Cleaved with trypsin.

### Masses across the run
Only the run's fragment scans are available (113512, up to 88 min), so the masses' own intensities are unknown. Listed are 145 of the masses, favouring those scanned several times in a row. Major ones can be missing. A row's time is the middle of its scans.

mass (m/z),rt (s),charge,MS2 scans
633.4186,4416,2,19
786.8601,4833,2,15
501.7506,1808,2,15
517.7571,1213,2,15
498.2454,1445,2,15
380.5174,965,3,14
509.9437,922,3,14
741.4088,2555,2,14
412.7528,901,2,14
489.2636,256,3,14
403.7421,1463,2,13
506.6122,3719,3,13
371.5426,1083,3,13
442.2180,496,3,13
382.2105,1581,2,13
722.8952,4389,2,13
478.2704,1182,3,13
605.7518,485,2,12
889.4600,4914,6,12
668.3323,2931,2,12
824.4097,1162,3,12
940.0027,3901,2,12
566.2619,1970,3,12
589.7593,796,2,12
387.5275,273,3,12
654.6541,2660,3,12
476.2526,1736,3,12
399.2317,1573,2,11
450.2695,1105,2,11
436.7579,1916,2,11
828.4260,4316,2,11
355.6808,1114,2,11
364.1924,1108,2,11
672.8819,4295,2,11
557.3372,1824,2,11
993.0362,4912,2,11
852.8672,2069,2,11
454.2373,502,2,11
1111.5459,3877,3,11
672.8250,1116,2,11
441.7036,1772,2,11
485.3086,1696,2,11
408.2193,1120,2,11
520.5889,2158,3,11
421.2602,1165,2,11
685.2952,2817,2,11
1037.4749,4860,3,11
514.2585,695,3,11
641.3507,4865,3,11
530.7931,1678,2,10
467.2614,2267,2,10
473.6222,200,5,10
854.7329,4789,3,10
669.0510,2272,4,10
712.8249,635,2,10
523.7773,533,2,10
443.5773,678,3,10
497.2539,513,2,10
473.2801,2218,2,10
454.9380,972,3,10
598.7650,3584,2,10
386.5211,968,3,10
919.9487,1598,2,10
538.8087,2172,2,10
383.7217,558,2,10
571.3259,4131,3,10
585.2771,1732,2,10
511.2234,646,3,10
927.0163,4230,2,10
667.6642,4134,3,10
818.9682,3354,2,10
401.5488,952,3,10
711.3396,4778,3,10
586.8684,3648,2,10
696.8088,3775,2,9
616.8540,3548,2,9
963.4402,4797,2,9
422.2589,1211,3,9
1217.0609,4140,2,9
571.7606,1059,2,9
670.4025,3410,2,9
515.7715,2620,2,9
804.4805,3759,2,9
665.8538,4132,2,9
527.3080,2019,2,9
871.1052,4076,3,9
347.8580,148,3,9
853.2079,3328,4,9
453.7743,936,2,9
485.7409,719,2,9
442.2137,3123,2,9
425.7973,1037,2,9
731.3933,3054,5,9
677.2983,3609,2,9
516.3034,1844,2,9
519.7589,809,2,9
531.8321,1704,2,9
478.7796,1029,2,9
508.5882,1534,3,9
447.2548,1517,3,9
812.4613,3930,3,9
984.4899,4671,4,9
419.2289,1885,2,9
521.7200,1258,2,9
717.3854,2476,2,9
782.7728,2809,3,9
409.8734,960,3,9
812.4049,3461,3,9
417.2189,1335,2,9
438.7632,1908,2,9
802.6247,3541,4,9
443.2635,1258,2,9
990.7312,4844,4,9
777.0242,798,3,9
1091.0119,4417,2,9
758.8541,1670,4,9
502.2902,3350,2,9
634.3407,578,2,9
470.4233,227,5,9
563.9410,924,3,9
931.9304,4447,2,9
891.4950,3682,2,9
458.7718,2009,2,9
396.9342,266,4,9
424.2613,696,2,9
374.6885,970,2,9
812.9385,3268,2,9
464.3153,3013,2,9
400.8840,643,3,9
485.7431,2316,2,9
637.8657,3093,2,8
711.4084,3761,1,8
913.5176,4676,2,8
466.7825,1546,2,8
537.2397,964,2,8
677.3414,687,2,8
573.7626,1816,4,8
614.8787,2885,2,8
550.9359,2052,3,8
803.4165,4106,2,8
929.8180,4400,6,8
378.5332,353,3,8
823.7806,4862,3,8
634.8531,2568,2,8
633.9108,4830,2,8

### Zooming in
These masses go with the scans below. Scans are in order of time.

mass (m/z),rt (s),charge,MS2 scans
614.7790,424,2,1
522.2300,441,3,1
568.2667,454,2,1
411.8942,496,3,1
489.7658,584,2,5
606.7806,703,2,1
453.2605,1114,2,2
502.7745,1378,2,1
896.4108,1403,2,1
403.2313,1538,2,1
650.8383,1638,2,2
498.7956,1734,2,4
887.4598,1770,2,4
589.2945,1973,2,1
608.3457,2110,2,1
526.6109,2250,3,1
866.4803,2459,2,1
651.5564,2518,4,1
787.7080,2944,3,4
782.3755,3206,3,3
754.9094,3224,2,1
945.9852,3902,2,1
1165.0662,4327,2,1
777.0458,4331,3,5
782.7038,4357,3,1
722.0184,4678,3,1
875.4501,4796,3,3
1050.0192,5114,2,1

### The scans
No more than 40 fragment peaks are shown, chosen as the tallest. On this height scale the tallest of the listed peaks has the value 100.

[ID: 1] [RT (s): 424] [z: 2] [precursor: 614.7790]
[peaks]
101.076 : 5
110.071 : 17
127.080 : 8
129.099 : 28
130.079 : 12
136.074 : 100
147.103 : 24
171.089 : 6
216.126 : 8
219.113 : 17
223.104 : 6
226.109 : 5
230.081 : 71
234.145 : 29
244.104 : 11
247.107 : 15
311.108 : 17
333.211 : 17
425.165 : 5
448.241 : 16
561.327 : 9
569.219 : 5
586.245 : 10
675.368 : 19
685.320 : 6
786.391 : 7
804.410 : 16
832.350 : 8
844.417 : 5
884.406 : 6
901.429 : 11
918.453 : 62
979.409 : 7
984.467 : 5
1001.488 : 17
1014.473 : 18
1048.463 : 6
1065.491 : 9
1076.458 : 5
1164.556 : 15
Marked peaks:
136.074,immonium Y
234.145,y2
247.107,b2-CH4SO
311.108,b2
333.211,y3
448.241,y4
561.327,y5
675.368,y6
804.410,y7
832.350,b7-CH4SO
901.429,y8-NH3
918.453,y8
1001.488,y9-CH4SO
1048.463,y9-NH3
1065.491,y9
Leading candidate: YM(+15.99)NENLDVSK, 99%

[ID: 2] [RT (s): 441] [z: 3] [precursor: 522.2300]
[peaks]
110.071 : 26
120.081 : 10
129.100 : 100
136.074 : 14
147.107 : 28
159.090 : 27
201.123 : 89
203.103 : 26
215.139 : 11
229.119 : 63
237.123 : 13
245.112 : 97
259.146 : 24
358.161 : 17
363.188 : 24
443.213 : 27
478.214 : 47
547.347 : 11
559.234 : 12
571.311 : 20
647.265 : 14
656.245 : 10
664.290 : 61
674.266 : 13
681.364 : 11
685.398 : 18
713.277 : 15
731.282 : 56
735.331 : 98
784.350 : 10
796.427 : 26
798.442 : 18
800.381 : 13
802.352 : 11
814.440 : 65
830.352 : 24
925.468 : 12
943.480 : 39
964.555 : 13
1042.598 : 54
Marked peaks:
159.090,immonium W
363.188,y3
478.214,y4
559.234,b5
647.265,y5-NH3
656.245,b6-H2O
664.290,y5
674.266,b6
713.277,b7-H2O
731.282,b7
735.331,y6
802.352,a8
830.352,b8
Leading candidate: KEDEGDGVAWDSEK, 99%

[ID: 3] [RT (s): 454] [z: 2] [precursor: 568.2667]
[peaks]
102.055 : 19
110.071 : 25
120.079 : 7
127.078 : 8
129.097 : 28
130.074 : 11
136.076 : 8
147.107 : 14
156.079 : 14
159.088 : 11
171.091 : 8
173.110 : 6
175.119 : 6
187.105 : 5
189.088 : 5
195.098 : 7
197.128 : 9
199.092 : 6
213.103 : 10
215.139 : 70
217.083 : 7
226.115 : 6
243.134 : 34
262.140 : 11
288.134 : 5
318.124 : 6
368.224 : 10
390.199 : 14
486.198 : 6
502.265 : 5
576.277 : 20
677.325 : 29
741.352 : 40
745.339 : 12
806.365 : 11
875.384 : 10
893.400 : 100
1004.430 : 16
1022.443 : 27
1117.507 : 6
Marked peaks:
102.055,immonium E
189.088,int(ES-CO)
215.139,a2
217.083,int(ES)
243.134,b2
262.140,y2
288.134,int(TW)
390.199,y3
576.277,y4
677.325,y5
806.365,y6
875.384,y7-H2O
893.400,y7
1004.430,y8-H2O
1022.443,y8
Leading candidate: LESETWQDK, 99%

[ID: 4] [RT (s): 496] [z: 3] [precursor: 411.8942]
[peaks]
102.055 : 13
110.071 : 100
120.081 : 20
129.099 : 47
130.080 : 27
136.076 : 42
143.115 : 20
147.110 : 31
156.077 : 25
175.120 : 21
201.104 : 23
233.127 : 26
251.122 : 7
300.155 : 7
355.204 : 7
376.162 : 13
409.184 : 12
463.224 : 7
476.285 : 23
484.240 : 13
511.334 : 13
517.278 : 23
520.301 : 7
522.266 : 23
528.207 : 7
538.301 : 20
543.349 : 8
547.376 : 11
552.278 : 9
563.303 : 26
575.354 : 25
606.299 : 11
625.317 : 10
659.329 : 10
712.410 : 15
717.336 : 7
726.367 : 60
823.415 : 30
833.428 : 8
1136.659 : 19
Marked peaks:
110.071,immonium H
175.120,y1
409.184,b4
476.285,y4
520.301,y9^2+
522.266,b5
575.354,y5
659.329,b6
712.410,y6
Leading candidate: HGDVLHVSTLR, 99%

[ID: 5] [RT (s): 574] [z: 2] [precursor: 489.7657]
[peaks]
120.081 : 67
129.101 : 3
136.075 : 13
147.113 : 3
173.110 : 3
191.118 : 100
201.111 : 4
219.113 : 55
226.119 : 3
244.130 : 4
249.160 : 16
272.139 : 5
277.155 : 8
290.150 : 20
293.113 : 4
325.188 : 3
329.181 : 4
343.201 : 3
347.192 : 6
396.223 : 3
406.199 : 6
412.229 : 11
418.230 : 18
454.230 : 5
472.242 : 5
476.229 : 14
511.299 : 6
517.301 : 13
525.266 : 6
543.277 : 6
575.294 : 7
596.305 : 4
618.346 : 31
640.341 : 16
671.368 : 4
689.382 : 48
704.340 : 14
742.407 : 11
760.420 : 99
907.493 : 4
Marked peaks:
120.081,immonium F
129.101,y1-H2O
147.113,y1
191.118,a2
219.113,b2
226.119,int(AAT-H2O)
244.130,int(AAT)
272.139,b3-H2O
290.150,b3
329.181,y3-H2O
347.192,y3
418.230,y4
517.301,y5
618.346,y6
671.368,y7-H2O
689.382,y7
742.407,y8-H2O
760.420,y8
907.493,y9
Leading candidate: AFAATVAEAK, 99%

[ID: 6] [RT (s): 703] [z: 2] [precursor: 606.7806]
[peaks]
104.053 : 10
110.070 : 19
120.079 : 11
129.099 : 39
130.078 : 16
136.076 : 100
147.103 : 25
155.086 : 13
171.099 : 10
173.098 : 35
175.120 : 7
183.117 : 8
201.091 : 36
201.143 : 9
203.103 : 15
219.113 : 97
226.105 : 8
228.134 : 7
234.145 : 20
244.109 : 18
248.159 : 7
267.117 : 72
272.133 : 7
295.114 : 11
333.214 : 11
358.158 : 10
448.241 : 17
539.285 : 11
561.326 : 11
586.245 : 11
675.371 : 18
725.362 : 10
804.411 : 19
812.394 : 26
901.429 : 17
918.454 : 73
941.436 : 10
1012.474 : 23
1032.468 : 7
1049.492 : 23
Against scan 1, this peptide measures about 16.00 Da lighter. Recurring here: that scan's y2, y3, y4, y5, y6, y7 and y8. Moved by the same mass: that scan's b2 to 295.114, y9 to 1049.492.
Marked peaks:
104.053,immonium M
136.076,immonium Y
228.134,int(NL)
234.145,y2
267.117,a2
295.114,b2
333.214,y3
448.241,y4
561.326,y5
675.371,y6
804.411,y7
901.429,y8-NH3
918.454,y8
1032.468,y9-NH3
1049.492,y9
Leading candidate: YMNENLDVSK, 99%

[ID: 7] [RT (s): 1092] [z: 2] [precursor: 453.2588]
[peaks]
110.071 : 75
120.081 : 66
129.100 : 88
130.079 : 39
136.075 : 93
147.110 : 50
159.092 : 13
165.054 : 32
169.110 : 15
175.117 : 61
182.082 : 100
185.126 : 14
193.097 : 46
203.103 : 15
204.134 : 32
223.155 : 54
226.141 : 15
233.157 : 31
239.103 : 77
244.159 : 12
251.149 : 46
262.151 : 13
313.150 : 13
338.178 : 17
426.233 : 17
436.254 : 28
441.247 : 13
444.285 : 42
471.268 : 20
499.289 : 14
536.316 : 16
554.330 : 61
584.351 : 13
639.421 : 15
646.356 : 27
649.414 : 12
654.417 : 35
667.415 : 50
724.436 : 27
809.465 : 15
Marked peaks:
136.075,immonium Y
182.082,y1
239.103,y2
313.150,int(PNT)
426.233,int(PNTL)
441.247,b4
536.316,b5-H2O
554.330,b5
639.421,a6
667.415,b6
724.436,b7
Leading candidate: KPNTLIGY, 98%

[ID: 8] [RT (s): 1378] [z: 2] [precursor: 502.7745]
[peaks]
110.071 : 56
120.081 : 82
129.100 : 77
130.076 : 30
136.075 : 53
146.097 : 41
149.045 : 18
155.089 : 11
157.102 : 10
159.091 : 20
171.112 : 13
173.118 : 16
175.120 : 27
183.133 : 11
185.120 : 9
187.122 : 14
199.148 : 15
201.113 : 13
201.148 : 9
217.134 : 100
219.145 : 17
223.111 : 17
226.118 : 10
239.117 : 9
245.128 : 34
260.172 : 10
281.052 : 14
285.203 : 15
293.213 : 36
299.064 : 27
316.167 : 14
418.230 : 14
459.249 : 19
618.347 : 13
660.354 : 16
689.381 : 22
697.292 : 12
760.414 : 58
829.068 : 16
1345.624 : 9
Marked peaks:
120.081,immonium F
217.134,a2
245.128,b2
316.167,b3
418.230,y4
618.347,y6
689.381,y7
760.414,y8
Leading candidate: (+26.02)-AFAATVAEAK, 35% / something unlisted, 65%

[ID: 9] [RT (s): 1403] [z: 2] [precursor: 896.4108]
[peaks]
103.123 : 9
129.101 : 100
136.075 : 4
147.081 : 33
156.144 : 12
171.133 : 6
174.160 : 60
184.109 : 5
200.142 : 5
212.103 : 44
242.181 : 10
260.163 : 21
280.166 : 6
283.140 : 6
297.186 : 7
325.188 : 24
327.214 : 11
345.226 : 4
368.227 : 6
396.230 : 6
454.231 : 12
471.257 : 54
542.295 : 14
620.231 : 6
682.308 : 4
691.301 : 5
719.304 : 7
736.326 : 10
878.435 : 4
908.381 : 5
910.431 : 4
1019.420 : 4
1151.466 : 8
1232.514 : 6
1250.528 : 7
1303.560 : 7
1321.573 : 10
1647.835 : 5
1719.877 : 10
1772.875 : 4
Marked peaks:
136.075,immonium Y
260.163,y2
283.140,int(APN)
325.188,int(PNI)
454.231,y4-NH3
471.257,y4
542.295,y5
620.231,b7-NH3
719.304,b8-NH3
736.326,b8
908.381,b10
1019.420,b11-H2O
1151.466,b13
1232.514,b14-H2O
1250.528,b14
1303.560,b15-H2O
1321.573,b15
Leading candidate: YGSSAGNVGDEGGVAPNIQ, 90%

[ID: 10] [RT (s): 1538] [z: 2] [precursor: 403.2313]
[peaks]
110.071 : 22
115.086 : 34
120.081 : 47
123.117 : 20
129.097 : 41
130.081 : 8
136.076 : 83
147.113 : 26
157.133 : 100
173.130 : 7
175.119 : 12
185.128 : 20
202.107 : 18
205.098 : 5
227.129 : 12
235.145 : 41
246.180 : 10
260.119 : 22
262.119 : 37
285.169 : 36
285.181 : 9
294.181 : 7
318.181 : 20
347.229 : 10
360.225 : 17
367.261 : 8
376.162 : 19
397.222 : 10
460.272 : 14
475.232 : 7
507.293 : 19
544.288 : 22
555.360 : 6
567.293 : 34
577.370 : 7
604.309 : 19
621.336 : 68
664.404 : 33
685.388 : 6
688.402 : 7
Marked peaks:
120.081,immonium F
147.113,y1
157.133,a2
185.128,b2
246.180,y2
360.225,y3
376.162,int(NFN)
475.232,int(NFNV)
507.293,y4
604.309,y5-NH3
621.336,y5
Leading candidate: ALNFNVK, 99%

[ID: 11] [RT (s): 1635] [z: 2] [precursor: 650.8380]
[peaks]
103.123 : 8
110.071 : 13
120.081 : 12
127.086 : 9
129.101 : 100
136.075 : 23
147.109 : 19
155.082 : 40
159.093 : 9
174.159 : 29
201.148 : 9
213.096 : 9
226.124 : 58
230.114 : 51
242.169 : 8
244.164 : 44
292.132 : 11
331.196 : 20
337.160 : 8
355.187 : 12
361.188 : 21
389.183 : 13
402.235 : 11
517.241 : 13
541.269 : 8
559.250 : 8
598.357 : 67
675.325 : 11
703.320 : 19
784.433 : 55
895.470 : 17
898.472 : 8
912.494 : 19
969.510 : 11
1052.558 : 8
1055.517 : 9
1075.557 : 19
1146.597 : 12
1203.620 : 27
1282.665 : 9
Marked peaks:
127.086,a2
129.101,y1-H2O
136.075,immonium Y
155.082,b2
159.093,immonium W
244.164,y2
292.132,int(YQ)
331.196,y3
361.188,a4
389.183,b4
402.235,y4
517.241,b5
598.357,y6
675.325,a6
703.320,b6
784.433,y7
895.470,y8-NH3
912.494,y8
1075.557,y9
1146.597,y10
1203.620,y11
Leading candidate: PGAYQWPVASPK, 99%

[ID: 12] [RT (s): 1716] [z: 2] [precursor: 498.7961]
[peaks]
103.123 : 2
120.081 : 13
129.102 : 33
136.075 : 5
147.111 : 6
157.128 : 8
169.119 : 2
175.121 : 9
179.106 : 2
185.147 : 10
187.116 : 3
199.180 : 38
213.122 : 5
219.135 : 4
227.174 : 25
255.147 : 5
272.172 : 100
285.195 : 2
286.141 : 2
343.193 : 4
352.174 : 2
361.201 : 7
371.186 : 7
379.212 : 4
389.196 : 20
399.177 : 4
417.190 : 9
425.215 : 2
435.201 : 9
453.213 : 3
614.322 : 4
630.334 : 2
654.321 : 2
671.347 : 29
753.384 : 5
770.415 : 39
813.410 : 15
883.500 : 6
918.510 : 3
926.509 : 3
Marked peaks:
175.121,y1
199.180,a2
227.174,b2
255.147,y2-NH3
272.172,y2
614.322,y5
654.321,y6-NH3
671.347,y6
753.384,y7-NH3
770.415,y7
883.500,y8
Leading candidate: LLVGNLDPR, 99%

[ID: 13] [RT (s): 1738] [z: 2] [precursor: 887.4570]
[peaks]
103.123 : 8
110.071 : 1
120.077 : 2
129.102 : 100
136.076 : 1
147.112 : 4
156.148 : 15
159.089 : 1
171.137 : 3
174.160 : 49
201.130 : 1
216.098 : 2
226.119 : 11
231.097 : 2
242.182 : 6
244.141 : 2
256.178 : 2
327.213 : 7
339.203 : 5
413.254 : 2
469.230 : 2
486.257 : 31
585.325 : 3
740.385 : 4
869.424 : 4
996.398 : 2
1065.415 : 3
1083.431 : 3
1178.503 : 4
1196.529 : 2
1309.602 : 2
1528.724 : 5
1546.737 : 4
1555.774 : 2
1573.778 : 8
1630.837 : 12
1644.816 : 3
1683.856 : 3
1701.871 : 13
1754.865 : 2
Marked peaks: nothing assigned
Leading candidate: unidentified

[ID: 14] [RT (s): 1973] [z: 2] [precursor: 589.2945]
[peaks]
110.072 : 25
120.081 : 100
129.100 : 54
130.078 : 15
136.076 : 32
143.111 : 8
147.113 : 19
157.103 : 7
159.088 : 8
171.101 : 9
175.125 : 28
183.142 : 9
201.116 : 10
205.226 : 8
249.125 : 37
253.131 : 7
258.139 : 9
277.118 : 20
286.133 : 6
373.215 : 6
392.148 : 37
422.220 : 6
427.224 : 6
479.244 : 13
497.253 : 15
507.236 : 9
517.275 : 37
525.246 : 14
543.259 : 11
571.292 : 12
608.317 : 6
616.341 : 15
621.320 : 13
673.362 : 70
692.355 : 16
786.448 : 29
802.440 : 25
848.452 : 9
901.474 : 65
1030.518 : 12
Marked peaks:
120.081,immonium F
249.125,a2
277.118,b2
392.148,b3
517.275,y5
616.341,y6
673.362,y7
786.448,y8
901.474,y9
1030.518,y10
Leading candidate: FEDLGVGGLDR, 99%

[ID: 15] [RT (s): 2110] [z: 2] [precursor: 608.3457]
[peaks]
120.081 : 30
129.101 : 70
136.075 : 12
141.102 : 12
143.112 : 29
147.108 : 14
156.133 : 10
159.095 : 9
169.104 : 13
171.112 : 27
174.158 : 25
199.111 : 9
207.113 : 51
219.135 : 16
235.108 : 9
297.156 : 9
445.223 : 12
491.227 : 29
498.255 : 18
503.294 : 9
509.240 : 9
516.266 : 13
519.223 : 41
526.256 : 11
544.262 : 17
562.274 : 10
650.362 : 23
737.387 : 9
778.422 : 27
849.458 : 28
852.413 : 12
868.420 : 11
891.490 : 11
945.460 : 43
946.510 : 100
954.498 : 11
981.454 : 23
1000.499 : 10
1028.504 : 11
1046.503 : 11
Marked peaks:
120.081,immonium F
171.112,b2
297.156,int(PAQ)
503.294,y4
650.362,y5
778.422,y6
849.458,y7
946.510,y8
Leading candidate: GIVPAQFVQTR, 99%

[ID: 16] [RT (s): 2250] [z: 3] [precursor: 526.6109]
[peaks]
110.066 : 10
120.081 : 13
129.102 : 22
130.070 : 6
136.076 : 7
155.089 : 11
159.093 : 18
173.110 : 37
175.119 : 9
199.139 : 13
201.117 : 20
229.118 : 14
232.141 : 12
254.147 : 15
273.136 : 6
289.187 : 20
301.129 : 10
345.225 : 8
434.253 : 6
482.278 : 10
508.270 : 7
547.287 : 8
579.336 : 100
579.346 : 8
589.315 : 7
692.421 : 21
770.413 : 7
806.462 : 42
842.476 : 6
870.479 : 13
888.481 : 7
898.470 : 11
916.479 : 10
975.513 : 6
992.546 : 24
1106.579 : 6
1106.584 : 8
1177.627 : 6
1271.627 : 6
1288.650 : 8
Marked peaks:
159.093,immonium W
175.119,y1
229.118,int(VE)
232.141,y2
254.147,b3-H2O
273.136,int(NW-CO)
301.129,int(NW)
345.225,y3
482.278,y4
579.336,y5
589.315,y10^2+
692.421,y6
806.462,y7
975.513,y8-NH3
992.546,y8
1106.584,y9
1177.627,y10
1288.650,y11-H2O
Leading candidate: ATVEANWNLPHLGR, 99%

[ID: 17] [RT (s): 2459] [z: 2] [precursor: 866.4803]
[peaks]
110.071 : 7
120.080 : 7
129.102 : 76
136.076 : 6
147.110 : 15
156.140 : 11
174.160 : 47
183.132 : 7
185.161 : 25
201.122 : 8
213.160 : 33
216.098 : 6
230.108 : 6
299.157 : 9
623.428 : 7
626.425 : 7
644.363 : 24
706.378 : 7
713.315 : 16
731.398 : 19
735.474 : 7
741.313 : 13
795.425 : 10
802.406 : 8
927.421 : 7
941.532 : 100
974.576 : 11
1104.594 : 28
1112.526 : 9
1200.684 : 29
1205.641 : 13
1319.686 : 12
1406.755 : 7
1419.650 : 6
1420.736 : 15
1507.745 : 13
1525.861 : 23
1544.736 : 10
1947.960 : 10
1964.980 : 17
Marked peaks:
129.102,y1-H2O
136.076,immonium Y
147.110,y1
201.122,y2-NH3
213.160,b2
644.363,y6
731.398,y7
941.532,y9
1104.594,y10
1205.641,y11
1319.686,y12
1420.736,y13
Leading candidate: IVVTNTYPISPESIAK, 99%

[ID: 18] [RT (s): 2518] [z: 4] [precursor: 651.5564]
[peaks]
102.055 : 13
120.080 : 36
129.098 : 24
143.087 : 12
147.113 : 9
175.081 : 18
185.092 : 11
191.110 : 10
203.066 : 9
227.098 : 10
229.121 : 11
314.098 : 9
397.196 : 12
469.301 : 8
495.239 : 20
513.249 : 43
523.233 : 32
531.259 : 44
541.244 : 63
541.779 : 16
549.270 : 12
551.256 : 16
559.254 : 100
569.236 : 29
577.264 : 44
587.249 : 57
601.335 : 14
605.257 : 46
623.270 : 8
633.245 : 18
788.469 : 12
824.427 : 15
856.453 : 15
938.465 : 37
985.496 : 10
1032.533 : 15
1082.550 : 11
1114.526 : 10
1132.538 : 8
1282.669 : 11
Marked peaks:
102.055,immonium E
120.080,immonium F
147.113,y1
203.066,b2
314.098,b3-H2O
824.427,y8
938.465,y9
Leading candidate: DSEFVEHLNNFM(+15.99)AINSADHIGPK isolated at M+2, 50% / DSEFVEHLN(+0.98)NFM(+15.99)AINSADHIGPK isolated at M+1, 5% / DSEFVEHLNN(+0.98)FM(+15.99)AINSADHIGPK isolated at M+1, 5% / something unlisted, 40%

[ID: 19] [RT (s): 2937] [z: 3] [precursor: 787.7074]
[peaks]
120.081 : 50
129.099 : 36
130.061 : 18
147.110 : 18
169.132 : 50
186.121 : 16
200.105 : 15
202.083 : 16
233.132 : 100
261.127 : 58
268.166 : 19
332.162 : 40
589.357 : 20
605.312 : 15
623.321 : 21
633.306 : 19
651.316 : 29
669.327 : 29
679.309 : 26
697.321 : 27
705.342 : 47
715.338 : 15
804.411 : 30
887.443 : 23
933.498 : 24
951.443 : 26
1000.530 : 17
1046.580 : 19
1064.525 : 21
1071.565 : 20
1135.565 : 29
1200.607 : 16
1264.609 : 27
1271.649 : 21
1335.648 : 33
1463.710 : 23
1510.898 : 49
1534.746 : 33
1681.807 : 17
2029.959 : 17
Marked peaks:
120.081,immonium F
147.110,y1
200.105,int(AQ)
202.083,int(SN)
233.132,a2
261.127,b2
268.166,b3-CH4SO
332.162,b3
705.342,y6
804.411,y7
887.443,y8-CH4SO
951.443,y8
1000.530,y9-CH4SO
1064.525,y9
1071.565,y10-CH4SO
1135.565,y10
1200.607,y11-CH4SO
1264.609,y11
1271.649,y12-CH4SO
1335.648,y12
1463.710,y13
1534.746,y14
1681.807,y15
2029.959,y18
Leading candidate: M(+15.99)LASNFFAQAEALM(+15.99)VGKDEEK, 99%

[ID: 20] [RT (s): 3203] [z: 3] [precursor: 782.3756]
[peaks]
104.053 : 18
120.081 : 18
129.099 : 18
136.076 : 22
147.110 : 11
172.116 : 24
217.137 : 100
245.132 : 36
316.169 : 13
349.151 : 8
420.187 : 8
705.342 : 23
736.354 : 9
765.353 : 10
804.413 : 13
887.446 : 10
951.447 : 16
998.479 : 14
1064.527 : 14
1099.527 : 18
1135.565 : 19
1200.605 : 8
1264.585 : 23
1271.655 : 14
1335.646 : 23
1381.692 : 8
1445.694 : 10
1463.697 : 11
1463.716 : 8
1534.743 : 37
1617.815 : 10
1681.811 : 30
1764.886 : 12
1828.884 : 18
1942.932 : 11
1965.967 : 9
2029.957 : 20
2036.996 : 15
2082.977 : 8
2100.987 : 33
Relative to scan 19, this peptide measures about 16.00 Da lighter. Recurring here: scan 19's y8, y9, y10, y12, y13, y14, y15 and y18. Moved by the same mass: that scan's b2 to 245.132, b3 to 316.169.
Marked peaks:
104.053,immonium M
120.081,immonium F
217.137,a2
245.132,b2
316.169,b3
349.151,int(SNF)
420.187,int(ASNF)
705.342,y6
804.413,y7
887.446,y8-CH4SO
951.447,y8
1064.527,y9
1135.565,y10
1200.605,y11-CH4SO
1271.655,y12-CH4SO
1335.646,y12
1445.694,y13-H2O
1463.697,y13
1534.743,y14
1617.815,y15-CH4SO
1681.811,y15
1764.886,y16-CH4SO
1828.884,y16
1942.932,y17
1965.967,y18-CH4SO
2029.957,y18
2036.996,y19-CH4SO
2082.977,y19-H2O
2100.987,y19
Leading candidate: MLASNFFAQAEALM(+15.99)VGKDEEK, 99%

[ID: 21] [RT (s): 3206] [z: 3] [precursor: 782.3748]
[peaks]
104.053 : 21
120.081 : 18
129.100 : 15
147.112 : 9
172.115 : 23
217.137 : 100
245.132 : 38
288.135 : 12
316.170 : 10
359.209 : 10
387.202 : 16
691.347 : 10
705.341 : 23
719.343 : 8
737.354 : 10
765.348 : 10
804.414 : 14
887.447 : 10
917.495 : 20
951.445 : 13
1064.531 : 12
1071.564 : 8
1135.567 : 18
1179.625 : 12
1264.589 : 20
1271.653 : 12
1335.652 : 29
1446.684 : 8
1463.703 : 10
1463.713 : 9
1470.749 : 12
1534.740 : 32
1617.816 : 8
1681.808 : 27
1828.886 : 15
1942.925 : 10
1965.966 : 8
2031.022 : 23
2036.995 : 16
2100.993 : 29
The same precursor as scan 20 and at about the same time. Shared peaks include that scan's y10, y12, y13, y14, y15, y16, y17 and y19.
Marked peaks:
104.053,immonium M
120.081,immonium F
147.112,y1
217.137,a2
245.132,b2
316.170,b3
705.341,y6
804.414,y7
887.447,y8-CH4SO
951.445,y8
1064.531,y9
1071.564,y10-CH4SO
1135.567,y10
1271.653,y12-CH4SO
1335.652,y12
1446.684,y13-NH3
1463.703,y13
1470.749,y14-CH4SO
1534.740,y14
1617.816,y15-CH4SO
1681.808,y15
1828.886,y16
1942.925,y17
1965.966,y18-CH4SO
2036.995,y19-CH4SO
2100.993,y19
Leading candidate: MLASNFFAQAEALM(+15.99)VGKDEEK, 99%

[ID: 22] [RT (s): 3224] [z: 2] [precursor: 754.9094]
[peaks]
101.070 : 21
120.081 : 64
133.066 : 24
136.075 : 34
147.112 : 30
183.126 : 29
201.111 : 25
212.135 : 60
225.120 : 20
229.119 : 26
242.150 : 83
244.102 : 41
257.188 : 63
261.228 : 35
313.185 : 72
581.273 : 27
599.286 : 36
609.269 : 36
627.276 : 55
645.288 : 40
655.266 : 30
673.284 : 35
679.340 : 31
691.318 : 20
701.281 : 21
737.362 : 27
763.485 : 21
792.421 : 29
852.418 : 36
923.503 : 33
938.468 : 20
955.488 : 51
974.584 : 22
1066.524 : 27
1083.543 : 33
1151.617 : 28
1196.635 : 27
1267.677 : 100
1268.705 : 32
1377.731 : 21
Marked peaks:
101.070,immonium Q
120.081,immonium F
136.075,immonium Y
147.112,y1
225.120,b2-NH3
242.150,b2
313.185,b3
679.340,y5
792.421,y6
938.468,y7-NH3
955.488,y7
1066.524,y8-NH3
1083.543,y8
1196.635,y9
1267.677,y10
1377.731,y11-H2O
Leading candidate: IQALQYLEQFQK, 99%

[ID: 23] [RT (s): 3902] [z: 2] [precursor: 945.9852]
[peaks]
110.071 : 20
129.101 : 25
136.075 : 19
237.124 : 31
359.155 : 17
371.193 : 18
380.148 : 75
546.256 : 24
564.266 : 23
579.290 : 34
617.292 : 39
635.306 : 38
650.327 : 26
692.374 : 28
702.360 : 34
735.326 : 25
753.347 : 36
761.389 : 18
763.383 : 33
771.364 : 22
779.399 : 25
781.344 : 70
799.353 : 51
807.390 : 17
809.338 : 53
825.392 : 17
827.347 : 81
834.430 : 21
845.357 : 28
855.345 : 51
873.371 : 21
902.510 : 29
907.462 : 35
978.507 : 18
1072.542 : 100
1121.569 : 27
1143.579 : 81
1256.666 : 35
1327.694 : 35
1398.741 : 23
Marked peaks:
110.071,immonium H
136.075,immonium Y
237.124,y2
371.193,int(DLAA)
380.148,b3
546.256,b5-H2O
564.266,b5
579.290,int(PTTAHA)
617.292,b6-H2O
635.306,b6
702.360,y7
1072.542,y11
1143.579,y12
1256.666,y13
1327.694,y14
1398.741,y15
Leading candidate: TYDLAAIAPTTAHALSGAF, 90%

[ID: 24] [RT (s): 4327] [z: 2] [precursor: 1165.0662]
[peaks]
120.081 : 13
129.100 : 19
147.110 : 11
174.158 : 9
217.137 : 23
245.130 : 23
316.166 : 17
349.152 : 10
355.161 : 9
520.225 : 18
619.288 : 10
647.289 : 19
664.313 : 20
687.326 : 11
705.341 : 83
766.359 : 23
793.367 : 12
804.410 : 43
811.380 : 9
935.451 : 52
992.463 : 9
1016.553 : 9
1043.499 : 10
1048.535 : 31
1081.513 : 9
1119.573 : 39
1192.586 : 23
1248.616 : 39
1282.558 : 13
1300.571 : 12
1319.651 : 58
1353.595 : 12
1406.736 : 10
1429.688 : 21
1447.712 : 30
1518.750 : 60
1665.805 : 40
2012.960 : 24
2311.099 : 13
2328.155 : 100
Relative to scan 21, the neutral mass is about 15.98 Da lighter. Shared peaks include scan 21's b2, b3, y6 and y7. Shifted by that mass: that scan's y8 to 935.451, y9 to 1048.535, y10 to 1119.573, y12 to 1319.651, y13 to 1447.712.
Marked peaks:
120.081,immonium F
217.137,a2
245.130,b2
316.166,b3
349.152,int(SNF)
520.225,y4
647.289,b6-NH3
664.313,b6
687.326,y6-H2O
705.341,y6
793.367,b7-H2O
804.410,y7
811.380,b7
935.451,y8
992.463,b9-H2O
1048.535,y9
1081.513,b10
1119.573,y10
1248.616,y11
1319.651,y12
1429.688,y13-H2O
1447.712,y13
1518.750,y14
1665.805,y15
Leading candidate: MLASNFFAQAEALMVGKDEEK, 99%

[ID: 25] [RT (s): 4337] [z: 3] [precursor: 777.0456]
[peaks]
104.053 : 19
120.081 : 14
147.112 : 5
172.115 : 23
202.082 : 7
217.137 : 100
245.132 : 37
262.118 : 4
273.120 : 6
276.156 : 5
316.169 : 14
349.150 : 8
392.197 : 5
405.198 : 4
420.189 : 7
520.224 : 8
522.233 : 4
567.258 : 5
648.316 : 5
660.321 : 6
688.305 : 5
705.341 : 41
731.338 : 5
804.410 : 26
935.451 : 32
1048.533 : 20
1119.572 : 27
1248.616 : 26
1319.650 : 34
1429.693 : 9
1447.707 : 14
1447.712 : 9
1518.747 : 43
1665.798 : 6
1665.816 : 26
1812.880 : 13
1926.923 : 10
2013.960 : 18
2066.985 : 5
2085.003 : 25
Same neutral mass as scan 24, at another charge and at about the same time. Shared peaks include that scan's y8, y9, y10, y11, y12, y13, y14 and y15.
Marked peaks:
104.053,immonium M
120.081,immonium F
147.112,y1
202.082,int(SN)
217.137,a2
245.132,b2
262.118,int(NF)
273.120,int(ASN)
276.156,y2
316.169,b3
349.150,int(SNF)
405.198,y3
420.189,int(ASNF)
520.224,y4
648.316,y5
705.341,y6
804.410,y7
935.451,y8
1048.533,y9
1119.572,y10
1248.616,y11
1319.650,y12
1429.693,y13-H2O
1447.712,y13
1518.747,y14
1665.816,y15
1812.880,y16
1926.923,y17
2013.960,y18
2066.985,y19-H2O
2085.003,y19
Leading candidate: MLASNFFAQAEALMVGKDEEK, 99%

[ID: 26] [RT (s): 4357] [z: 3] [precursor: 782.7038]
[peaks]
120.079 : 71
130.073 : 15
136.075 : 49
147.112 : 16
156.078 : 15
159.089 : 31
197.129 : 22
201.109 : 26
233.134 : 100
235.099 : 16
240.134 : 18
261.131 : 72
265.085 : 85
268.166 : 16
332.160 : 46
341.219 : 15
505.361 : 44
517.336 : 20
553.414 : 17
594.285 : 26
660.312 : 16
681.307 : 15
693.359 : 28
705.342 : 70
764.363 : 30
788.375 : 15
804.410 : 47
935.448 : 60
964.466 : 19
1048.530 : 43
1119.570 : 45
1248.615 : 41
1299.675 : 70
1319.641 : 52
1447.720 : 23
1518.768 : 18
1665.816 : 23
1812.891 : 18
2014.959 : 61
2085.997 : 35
Compared with scan 21, this peptide measures about 0.99 Da heavier. Shared peaks include that scan's y1, y6 and y7.
Marked peaks:
120.079,immonium F
147.112,y1
197.129,b2-CH4SO
233.134,a2
261.131,b2
268.166,b3-CH4SO
332.160,b3
705.342,y6
764.363,b7-CH4SO
804.410,y7
935.448,y8
964.466,y17^2+
1048.530,y9
1119.570,y10
1248.615,y11
1319.641,y12
1447.720,y13
1518.768,y14
1665.816,y15
1812.891,y16
2014.959,y18
2085.997,y19
Leading candidate: M(+15.99)LASN(+0.98)FFAQAEALMVGKDEEK, 95%

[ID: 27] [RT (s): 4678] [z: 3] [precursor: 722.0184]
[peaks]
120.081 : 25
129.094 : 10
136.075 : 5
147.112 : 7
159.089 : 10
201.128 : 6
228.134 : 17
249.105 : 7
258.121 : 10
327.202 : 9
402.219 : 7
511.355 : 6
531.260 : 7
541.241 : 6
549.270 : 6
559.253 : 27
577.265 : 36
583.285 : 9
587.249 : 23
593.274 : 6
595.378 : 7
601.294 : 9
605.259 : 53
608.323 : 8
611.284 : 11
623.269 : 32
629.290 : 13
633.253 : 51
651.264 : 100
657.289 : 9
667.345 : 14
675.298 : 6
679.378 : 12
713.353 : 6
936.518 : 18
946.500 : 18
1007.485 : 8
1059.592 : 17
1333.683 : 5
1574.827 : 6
Marked peaks:
147.112,y1
159.089,immonium W
946.500,y9
1059.592,y10
Leading candidate: M(+15.99)TWVGDANN(+0.98)VINDMAIAALK, 25% / M(+15.99)TWVGDAN(+0.98)NVINDMAIAALK, 25% / something unlisted, 50%

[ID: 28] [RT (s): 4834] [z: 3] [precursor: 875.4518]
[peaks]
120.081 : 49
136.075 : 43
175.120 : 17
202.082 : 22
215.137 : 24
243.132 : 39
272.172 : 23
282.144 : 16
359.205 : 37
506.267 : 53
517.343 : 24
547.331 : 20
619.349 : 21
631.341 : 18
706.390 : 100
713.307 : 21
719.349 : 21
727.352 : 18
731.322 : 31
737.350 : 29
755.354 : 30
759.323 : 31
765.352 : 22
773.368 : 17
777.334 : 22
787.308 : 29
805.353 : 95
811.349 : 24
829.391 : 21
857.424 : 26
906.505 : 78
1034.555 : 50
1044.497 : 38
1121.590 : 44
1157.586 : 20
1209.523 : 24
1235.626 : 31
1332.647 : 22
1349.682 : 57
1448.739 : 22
Marked peaks:
120.081,immonium F
175.120,y1
202.082,int(NS)
215.137,a2
243.132,b2
272.172,y2
359.205,y3
506.267,y4
619.349,y5
706.390,y6
906.505,y8
1034.555,y9
1044.497,b10-H2O
1121.590,y10
1157.586,b11-H2O
1235.626,y11
1332.647,y12-NH3
1349.682,y12
1448.739,y13
Leading candidate: LEANAESFLSIVNNSQTVSIFSPR isolated at M+1, 99%

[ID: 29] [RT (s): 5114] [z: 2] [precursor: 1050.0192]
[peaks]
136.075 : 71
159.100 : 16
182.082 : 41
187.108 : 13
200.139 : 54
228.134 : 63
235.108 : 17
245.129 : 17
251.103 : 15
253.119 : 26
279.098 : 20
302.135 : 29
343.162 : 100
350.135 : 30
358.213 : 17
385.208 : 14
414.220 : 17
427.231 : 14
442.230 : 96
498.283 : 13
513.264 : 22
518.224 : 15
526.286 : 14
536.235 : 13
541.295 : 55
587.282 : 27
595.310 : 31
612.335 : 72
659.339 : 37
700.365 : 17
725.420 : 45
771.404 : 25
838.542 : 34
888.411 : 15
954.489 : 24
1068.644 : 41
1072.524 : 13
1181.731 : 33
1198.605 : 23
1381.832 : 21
Marked peaks:
136.075,immonium Y
182.082,y1
187.108,int(SV)
200.139,a2
228.134,b2
235.108,y2-H2O
245.129,int(PF)
251.103,int(DY-CO)
253.119,y2
279.098,int(DY)
302.135,int(SVD)
343.162,b3
350.135,int(DYA)
358.213,int(PFI)
385.208,int(DVVA)
442.230,b4
541.295,b5
595.310,b6-NH3
612.335,b6
659.339,int(PFISVD)
725.420,b7
954.489,b9
1198.605,b11
Leading candidate: NIDVVAINDPFISVDYAAY, 99%

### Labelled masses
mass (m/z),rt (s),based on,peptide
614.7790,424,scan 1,YM(+15.99)NENLDVSK
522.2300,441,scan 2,KEDEGDGVAWDSEK
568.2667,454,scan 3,LESETWQDK
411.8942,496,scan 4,HGDVLHVSTLR
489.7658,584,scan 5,AFAATVAEAK
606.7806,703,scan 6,YMNENLDVSK
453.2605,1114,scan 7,KPNTLIGY
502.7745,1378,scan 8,(+26.02)-AFAATVAEAK (only a guess)
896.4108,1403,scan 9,YGSSAGNVGDEGGVAPNIQ
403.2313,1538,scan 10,ALNFNVK
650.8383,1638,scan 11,PGAYQWPVASPK
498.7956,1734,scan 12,LLVGNLDPR
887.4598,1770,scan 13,unassigned
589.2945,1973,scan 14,FEDLGVGGLDR
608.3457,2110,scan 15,GIVPAQFVQTR
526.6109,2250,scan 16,ATVEANWNLPHLGR
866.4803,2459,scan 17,IVVTNTYPISPESIAK
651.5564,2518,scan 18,DSEFVEHLNNFM(+15.99)AINSADHIGPK isolated at M+2 (only a guess)
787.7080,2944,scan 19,M(+15.99)LASNFFAQAEALM(+15.99)VGKDEEK
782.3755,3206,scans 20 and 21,MLASNFFAQAEALM(+15.99)VGKDEEK
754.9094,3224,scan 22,IQALQYLEQFQK
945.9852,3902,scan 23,TYDLAAIAPTTAHALSGAF
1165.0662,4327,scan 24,MLASNFFAQAEALMVGKDEEK
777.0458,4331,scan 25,MLASNFFAQAEALMVGKDEEK
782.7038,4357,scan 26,M(+15.99)LASN(+0.98)FFAQAEALMVGKDEEK
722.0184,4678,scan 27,M(+15.99)TWVGDANN(+0.98)VINDMAIAALK (only a guess)
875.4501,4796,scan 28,LEANAESFLSIVNNSQTVSIFSPR isolated at M+1
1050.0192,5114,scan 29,NIDVVAINDPFISVDYAAY